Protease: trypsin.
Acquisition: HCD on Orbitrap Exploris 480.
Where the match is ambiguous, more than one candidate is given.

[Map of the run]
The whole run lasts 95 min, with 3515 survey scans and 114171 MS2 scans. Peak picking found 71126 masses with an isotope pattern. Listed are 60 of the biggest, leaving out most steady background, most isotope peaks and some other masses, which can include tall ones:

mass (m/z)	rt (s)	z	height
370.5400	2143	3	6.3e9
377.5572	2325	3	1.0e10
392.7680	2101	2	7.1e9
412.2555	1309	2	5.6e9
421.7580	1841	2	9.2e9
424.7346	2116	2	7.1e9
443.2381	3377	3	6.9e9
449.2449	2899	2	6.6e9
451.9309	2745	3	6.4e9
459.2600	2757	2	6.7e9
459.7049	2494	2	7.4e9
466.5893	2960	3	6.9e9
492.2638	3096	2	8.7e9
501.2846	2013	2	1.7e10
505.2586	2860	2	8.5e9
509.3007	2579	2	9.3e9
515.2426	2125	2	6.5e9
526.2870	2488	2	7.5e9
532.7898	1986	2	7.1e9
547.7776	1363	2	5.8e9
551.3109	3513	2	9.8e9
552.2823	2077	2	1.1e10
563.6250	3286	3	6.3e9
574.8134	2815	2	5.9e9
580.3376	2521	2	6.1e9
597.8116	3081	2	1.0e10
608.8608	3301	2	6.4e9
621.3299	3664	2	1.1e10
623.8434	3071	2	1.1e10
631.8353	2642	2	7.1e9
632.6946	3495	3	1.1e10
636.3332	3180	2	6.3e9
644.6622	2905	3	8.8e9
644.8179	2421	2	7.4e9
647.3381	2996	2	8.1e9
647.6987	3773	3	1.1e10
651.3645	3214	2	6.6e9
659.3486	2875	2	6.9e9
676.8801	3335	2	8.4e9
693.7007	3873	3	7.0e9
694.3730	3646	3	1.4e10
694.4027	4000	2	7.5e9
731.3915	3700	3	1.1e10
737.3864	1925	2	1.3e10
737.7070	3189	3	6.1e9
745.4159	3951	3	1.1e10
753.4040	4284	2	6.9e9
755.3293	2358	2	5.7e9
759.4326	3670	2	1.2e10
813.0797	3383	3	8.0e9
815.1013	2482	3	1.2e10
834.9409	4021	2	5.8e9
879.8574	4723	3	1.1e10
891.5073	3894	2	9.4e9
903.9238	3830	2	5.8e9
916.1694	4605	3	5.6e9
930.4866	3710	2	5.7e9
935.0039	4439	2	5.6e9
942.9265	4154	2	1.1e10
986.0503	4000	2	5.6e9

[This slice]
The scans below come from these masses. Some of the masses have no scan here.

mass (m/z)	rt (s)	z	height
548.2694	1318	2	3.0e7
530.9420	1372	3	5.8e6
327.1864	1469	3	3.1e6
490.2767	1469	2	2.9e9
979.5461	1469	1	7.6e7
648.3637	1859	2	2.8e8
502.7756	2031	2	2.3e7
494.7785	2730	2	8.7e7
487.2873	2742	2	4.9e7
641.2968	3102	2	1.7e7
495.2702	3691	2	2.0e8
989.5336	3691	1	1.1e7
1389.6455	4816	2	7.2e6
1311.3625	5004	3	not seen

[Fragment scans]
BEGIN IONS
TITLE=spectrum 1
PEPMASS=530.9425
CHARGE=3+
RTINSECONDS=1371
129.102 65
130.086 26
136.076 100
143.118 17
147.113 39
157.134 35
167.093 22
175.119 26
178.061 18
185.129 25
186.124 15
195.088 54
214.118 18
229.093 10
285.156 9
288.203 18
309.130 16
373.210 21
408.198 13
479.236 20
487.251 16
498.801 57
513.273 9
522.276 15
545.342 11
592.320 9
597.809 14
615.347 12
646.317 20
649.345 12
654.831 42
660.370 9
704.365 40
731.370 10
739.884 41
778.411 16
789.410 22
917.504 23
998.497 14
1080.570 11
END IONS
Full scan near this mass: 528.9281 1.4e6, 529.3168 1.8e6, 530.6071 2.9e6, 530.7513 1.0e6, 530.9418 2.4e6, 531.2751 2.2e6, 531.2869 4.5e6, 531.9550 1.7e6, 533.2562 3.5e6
Fragment ions: 147.11 (y1); 373.21 (y3); 487.25 (y4); 615.35 (y5); 778.41 (y6); 998.50 (y8); 195.09 (b2); 309.13 (b3); 408.20 (b4); 479.24 (b5); 592.32 (b6); 649.35 (b7); 129.10 (y1-H2O); 130.09 (y1-NH3); 167.09 (a2); 157.13 (internal AL-CO); 185.13 (internal AL); 186.12 (internal NV-CO); 214.12 (internal NV); 285.16 (internal NVA); 136.08 (imm. Y)
Leading candidate: GHNVALGYYKNPEK selected as M+1 (confidence 0.99)

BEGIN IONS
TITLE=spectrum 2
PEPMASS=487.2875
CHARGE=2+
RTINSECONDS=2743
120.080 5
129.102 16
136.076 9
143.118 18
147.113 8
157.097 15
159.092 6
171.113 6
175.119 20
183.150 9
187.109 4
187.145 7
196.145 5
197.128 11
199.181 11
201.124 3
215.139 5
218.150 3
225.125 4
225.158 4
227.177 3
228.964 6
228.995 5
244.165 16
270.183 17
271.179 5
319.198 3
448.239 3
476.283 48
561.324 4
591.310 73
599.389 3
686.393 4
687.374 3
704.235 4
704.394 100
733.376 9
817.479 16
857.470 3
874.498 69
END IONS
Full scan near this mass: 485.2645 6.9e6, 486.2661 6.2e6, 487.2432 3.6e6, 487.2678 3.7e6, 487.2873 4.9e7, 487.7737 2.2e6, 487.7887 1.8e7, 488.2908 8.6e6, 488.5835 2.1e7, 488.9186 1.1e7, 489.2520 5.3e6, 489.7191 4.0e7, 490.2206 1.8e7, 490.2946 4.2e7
Fragment ions: 175.12 (y1); 476.28 (y4); 591.31 (y5); 704.39 (y6); 817.48 (y7); 874.50 (y8); 157.10 (b2); 270.18 (b3); 271.18 (y2-NH3); 687.37 (y6-NH3); 857.47 (y8-NH3); 129.10 (a2); 143.12 (internal GI-CO); 171.11 (internal GI); 187.15 (internal TL-CO); 197.13 (internal TL-H2O); 199.18 (internal IL-CO); 215.14 (internal TL); 227.18 (internal IL)
Leading candidate: VGILDSTLR (confidence 0.99)

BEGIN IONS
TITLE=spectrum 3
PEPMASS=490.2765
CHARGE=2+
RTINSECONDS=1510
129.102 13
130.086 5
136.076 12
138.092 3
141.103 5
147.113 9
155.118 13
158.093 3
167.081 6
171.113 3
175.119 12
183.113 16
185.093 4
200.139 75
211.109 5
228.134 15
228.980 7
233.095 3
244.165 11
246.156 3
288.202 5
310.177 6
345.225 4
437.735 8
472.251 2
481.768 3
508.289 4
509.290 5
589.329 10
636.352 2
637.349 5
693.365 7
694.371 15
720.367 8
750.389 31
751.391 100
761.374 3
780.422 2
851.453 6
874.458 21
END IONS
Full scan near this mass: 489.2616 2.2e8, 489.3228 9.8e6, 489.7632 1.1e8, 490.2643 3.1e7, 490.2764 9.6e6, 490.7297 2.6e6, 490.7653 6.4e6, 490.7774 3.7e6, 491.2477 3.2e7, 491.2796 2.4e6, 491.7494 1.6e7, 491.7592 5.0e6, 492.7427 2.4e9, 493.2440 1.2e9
Fragment ions: 147.11 (y1); 310.18 (y2); 780.42 (y6); 851.45 (y7); 200.14 (b2); 129.10 (y1-H2O); 130.09 (y1-NH3); 183.11 (b2-NH3); 481.77 (prec-NH3++); 136.08 (imm. Y)
Leading candidate: KAEDLLYK (confidence 0.90)

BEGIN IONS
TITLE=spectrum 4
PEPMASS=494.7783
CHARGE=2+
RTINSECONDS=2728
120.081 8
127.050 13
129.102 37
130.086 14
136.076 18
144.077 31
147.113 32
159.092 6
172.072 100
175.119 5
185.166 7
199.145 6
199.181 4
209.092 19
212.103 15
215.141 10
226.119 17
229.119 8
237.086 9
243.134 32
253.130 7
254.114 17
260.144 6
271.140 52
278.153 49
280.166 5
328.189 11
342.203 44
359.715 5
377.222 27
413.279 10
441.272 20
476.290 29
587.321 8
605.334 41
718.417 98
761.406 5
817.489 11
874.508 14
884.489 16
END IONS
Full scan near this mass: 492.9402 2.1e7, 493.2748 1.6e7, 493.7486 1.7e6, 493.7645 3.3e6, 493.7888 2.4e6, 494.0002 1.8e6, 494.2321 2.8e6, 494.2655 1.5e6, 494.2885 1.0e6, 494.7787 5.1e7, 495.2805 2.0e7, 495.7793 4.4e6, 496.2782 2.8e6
Fragment ions: 147.11 (y1); 278.15 (y2); 377.22 (y3); 476.29 (y4); 605.33 (y5); 718.42 (y6); 359.72 (y6++); 817.49 (y7); 874.51 (y8); 172.07 (b2); 271.14 (b3); 129.10 (y1-H2O); 130.09 (y1-NH3); 260.14 (y2-H2O); 587.32 (y5-H2O); 253.13 (b3-H2O); 254.11 (b3-NH3); 144.08 (a2); 199.15 (internal VV); 215.14 (internal LE-CO); 229.12 (internal EV); 243.13 (internal LE); 328.19 (internal EVV); 342.20 (internal VLE); 441.27 (internal VLEV)
Leading candidate: NGVLEVVMK (confidence 0.99)

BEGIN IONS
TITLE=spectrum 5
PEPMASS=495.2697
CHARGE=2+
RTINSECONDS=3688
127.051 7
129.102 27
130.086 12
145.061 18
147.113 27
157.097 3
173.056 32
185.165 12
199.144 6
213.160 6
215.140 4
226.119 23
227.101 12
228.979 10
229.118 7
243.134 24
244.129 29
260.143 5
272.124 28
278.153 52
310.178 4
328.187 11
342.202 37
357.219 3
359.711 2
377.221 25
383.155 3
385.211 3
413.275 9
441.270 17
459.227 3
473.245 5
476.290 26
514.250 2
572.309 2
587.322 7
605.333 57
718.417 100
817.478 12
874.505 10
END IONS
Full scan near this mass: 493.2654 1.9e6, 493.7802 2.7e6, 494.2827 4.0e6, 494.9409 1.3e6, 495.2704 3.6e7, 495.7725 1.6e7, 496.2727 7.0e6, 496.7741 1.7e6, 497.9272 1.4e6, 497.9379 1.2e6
Against scan 4, the neutral mass is about 0.98 Da heavier. Shared peaks include that scan's y2, y3, y4, y5, y6, y6++, y7 and y8. Shifted by that mass: that scan's b2 to 173.06, b3 to 272.12.
Fragment ions: 147.11 (y1); 278.15 (y2); 377.22 (y3); 476.29 (y4); 605.33 (y5); 718.42 (y6); 359.71 (y6++); 817.48 (y7); 874.51 (y8); 173.06 (b2); 272.12 (b3); 385.21 (b4); 514.25 (b5); 129.10 (y1-H2O); 130.09 (y1-NH3); 260.14 (y2-H2O); 587.32 (y5-H2O); 145.06 (a2); 244.13 (a3); 157.10 (internal GV); 185.17 (internal VL-CO); 199.14 (internal VV); 213.16 (internal VL); 215.14 (internal LE-CO); 229.12 (internal EV); 243.13 (internal LE); 310.18 (internal EVV-H2O); 328.19 (internal EVV); 342.20 (internal VLE); 441.27 (internal VLEV); 459.23 (internal EVVM)
Leading candidate: N[Deamidated]GVLEVVMK (confidence 0.99)

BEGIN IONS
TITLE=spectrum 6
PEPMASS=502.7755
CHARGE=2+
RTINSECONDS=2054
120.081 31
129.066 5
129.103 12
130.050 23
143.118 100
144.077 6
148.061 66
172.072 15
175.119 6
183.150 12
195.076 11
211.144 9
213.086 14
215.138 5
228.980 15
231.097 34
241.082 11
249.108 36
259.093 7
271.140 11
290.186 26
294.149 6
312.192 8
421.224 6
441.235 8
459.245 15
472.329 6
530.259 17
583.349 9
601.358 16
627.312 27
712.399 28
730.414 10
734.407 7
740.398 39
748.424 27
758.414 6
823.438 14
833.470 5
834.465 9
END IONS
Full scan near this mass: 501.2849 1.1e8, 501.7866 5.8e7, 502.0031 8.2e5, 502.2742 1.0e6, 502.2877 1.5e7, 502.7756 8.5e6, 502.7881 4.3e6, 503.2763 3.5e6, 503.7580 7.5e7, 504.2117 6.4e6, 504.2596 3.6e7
Relative to scan 4, this peptide measures about 15.99 Da heavier. The peaks in common include that scan's b2 and b3. Moved by the same mass: scan 4's y2 to 294.15, y6 to 734.41.
Fragment ions: 294.15 (y2); 734.41 (y6); 172.07 (b2); 271.14 (b3); 129.10 (y1-H2O); 144.08 (a2)
Leading candidate: NGVLEVVM[Oxidation]K (confidence 0.90)

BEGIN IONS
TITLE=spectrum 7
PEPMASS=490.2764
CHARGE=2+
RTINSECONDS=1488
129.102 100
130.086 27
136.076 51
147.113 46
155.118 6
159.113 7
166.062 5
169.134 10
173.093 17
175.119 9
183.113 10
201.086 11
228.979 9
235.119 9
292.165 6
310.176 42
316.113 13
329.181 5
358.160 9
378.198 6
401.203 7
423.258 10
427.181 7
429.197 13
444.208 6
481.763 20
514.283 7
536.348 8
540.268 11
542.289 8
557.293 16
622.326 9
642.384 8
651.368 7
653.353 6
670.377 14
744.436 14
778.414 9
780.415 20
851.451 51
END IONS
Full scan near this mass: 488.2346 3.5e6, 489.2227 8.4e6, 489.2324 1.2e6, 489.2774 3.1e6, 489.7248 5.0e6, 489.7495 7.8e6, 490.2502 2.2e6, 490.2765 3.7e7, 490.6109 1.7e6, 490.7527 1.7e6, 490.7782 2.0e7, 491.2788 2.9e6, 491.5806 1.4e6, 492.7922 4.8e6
Same precursor as scan 3 and at about the same time. Shared peaks include scan 3's y1, y2, y6 and y7.
Fragment ions: 147.11 (y1); 310.18 (y2); 423.26 (y3); 536.35 (y4); 651.37 (y5); 780.42 (y6); 851.45 (y7); 329.18 (b3); 444.21 (b4); 557.29 (b5); 670.38 (b6); 129.10 (y1-H2O); 130.09 (y1-NH3); 292.17 (y2-H2O); 183.11 (b2-NH3); 427.18 (b4-NH3); 540.27 (b5-NH3); 653.35 (b6-NH3); 642.38 (a6); 481.76 (prec-NH3++); 173.09 (internal AE-CO); 201.09 (internal AE); 316.11 (internal AED); 358.16 (internal EDL); 429.20 (internal AEDL); 136.08 (imm. Y)
Leading candidate: KAEDLLYK (confidence 0.99)

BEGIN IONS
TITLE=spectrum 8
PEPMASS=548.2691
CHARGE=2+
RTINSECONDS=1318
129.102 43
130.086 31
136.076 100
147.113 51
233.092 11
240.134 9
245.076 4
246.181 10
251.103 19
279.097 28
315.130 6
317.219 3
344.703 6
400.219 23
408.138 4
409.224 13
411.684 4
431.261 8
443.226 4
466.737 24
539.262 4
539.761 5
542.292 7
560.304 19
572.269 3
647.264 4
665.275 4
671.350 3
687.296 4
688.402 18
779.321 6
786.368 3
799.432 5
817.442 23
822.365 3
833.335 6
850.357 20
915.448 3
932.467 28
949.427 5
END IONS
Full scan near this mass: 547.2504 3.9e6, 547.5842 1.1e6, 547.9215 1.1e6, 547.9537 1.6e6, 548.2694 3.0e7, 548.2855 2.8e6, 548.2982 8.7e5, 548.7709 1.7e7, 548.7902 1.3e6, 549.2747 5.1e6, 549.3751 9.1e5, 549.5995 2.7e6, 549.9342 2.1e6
Fragment ions: 147.11 (y1); 246.18 (y2); 317.22 (y3); 431.26 (y4); 560.30 (y5); 688.40 (y6); 344.70 (y6++); 817.44 (y7); 409.22 (y7++); 932.47 (y8); 466.74 (y8++); 279.10 (b2); 408.14 (b3); 665.28 (b5); 779.32 (b6); 850.36 (b7); 949.43 (b8); 129.10 (y1-H2O); 130.09 (y1-NH3); 542.29 (y5-H2O); 799.43 (y7-H2O); 400.22 (y7-H2O++); 915.45 (y8-NH3); 647.26 (b5-H2O); 833.34 (b7-NH3); 251.10 (a2); 822.37 (a7); 539.26 (prec-H2O++); 539.76 (prec-NH3++); 245.08 (internal DE); 315.13 (internal ENA); 443.23 (internal KENA); 136.08 (imm. Y)
Leading candidate: YDEKENAVK (confidence 0.99)

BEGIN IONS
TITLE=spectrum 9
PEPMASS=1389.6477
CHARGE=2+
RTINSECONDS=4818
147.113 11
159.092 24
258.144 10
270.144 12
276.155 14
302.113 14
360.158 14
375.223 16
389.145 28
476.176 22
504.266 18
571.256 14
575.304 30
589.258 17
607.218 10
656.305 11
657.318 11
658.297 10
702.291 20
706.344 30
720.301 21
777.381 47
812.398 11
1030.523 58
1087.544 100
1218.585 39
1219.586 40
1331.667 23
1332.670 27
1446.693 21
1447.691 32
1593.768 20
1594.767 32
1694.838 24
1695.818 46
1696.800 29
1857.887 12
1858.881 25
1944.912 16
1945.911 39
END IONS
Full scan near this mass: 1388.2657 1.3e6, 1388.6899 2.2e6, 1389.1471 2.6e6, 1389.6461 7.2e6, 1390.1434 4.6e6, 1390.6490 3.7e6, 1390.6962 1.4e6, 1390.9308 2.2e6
Fragment ions: 147.11 (y1); 276.16 (y2); 375.22 (y3); 504.27 (y4); 575.30 (y5); 706.34 (y6); 777.38 (y7); 1030.52 (y10); 1087.54 (y11); 1218.59 (y12); 1331.67 (y13); 1446.69 (y14); 1593.77 (y15); 1857.89 (y17); 1944.91 (y18); 589.26 (b5); 720.30 (b6); 258.14 (y2-H2O); 270.14 (b3-H2O); 571.26 (b5-H2O); 702.29 (b6-H2O); 302.11 (internal WD); 360.16 (internal DML); 389.15 (internal SWD); 476.18 (internal SSWD); 159.09 (imm. W); 1219.59 (y12 13C); 1332.67 (y13 13C); 1447.69 (y14 13C); 1594.77 (y15 13C); 1858.88 (y17 13C); 1945.91 (y18 13C)
Leading candidate: LSSWDMLSYTFDLMGPGVAMAEVEK selected as M+1 (confidence 0.99)

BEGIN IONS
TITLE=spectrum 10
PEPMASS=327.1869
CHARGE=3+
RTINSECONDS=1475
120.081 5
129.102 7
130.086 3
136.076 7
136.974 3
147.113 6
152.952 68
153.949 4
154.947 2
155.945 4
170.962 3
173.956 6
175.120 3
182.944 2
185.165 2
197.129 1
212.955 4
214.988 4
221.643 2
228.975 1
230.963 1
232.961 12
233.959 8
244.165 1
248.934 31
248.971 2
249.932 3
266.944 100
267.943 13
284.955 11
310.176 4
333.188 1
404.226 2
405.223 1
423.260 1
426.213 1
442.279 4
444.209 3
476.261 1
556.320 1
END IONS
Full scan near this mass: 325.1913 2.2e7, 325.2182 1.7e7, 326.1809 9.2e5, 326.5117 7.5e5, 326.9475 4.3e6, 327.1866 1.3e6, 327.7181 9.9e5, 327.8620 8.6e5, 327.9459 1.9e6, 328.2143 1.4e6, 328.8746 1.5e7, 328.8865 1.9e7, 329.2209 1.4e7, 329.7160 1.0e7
Same neutral mass as scan 7, in a different charge state and at about the same time. The peaks in common include that scan's b4, y1, y2 and y3.
Fragment ions: 147.11 (y1); 310.18 (y2); 423.26 (y3); 444.21 (b4); 129.10 (y1-H2O); 130.09 (y1-NH3); 136.08 (imm. Y)
Leading candidate: KAEDLLYK (confidence 0.90)

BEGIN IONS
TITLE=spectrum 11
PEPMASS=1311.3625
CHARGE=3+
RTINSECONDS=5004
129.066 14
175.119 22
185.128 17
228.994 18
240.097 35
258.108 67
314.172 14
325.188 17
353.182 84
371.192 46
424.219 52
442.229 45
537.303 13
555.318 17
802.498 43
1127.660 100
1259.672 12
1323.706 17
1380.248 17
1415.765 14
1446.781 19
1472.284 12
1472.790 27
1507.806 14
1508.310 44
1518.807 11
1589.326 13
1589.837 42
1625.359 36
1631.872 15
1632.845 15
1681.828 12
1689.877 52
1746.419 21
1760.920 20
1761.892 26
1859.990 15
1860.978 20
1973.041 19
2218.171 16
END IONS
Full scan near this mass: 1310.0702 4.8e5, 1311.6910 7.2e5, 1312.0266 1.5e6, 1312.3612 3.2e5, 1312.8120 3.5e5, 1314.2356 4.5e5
Fragment ions: 175.12 (y1); 802.50 (y6); 1127.66 (y9); 1446.78 (y12); 1631.87 (y14); 1760.92 (y15); 1859.99 (y16); 1973.04 (y17); 1472.28 (y26++); 1507.81 (y27++); 1589.33 (y28++); 258.11 (b2); 371.19 (b3); 442.23 (b4); 555.32 (b5); 240.10 (b2-H2O); 353.18 (b3-H2O); 424.22 (b4-H2O); 537.30 (b5-H2O); 129.07 (internal AG); 185.13 (internal LA); 314.17 (internal AIE); 1472.79 (y26++ 13C); 1508.31 (y27++ 13C); 1589.84 (y28++ 13C); 1860.98 (y16 13C)
Leading candidate: EQLAIEAYANALESLVMILVENAGFDPIDQLMK[Methyl]LR (confidence 0.35)

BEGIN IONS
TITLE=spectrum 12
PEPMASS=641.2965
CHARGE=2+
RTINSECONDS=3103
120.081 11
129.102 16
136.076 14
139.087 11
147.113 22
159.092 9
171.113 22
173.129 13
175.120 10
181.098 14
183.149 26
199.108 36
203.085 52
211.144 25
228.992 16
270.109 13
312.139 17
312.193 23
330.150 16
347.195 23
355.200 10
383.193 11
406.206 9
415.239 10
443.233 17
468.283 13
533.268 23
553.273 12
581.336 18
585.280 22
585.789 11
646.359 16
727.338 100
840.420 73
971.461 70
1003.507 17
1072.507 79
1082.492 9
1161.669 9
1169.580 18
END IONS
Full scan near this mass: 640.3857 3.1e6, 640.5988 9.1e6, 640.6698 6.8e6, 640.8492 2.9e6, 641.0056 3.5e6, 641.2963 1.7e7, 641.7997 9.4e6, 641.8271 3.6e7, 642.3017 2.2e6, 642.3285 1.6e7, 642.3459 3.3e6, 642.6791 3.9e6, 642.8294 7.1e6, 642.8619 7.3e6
Fragment ions: 147.11 (y1); 347.20 (y3); 533.27 (y4); 646.36 (y5); 1003.51 (y8); 129.10 (y1-H2O); 159.09 (imm. W)
Leading candidate: M[Oxidation]MDEILWAEK (confidence 0.50); else MM[Oxidation]DEILWAEK (confidence 0.40)
Probably mixed in: LPTMLSSFSSGR (2+, m/z 641.83): 175.12 (y1); 211.14 (b2); 312.19 (b3); 406.21 (y4); 443.23 (b4); 553.27 (y5); 727.34 (y7); 840.42 (y8); 971.46 (y9); 1072.51 (y10)

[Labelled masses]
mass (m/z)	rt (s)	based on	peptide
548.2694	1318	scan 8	YDEKENAVK
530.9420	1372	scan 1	GHNVALGYYKNPEK selected as M+1
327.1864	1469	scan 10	KAEDLLYK
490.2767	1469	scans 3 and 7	KAEDLLYK
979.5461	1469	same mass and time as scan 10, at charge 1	KAEDLLYK
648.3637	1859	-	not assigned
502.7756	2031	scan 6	NGVLEVVM[Oxidation]K
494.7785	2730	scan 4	NGVLEVVMK
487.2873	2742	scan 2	VGILDSTLR
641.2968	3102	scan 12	M[Oxidation]MDEILWAEK (site uncertain)
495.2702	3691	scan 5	N[Deamidated]GVLEVVMK
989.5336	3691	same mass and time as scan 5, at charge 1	N[Deamidated]GVLEVVMK
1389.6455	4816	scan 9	LSSWDMLSYTFDLMGPGVAMAEVEK selected as M+1
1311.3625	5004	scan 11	EQLAIEAYANALESLVMILVENAGFDPIDQLMK[Methyl]LR (only a guess)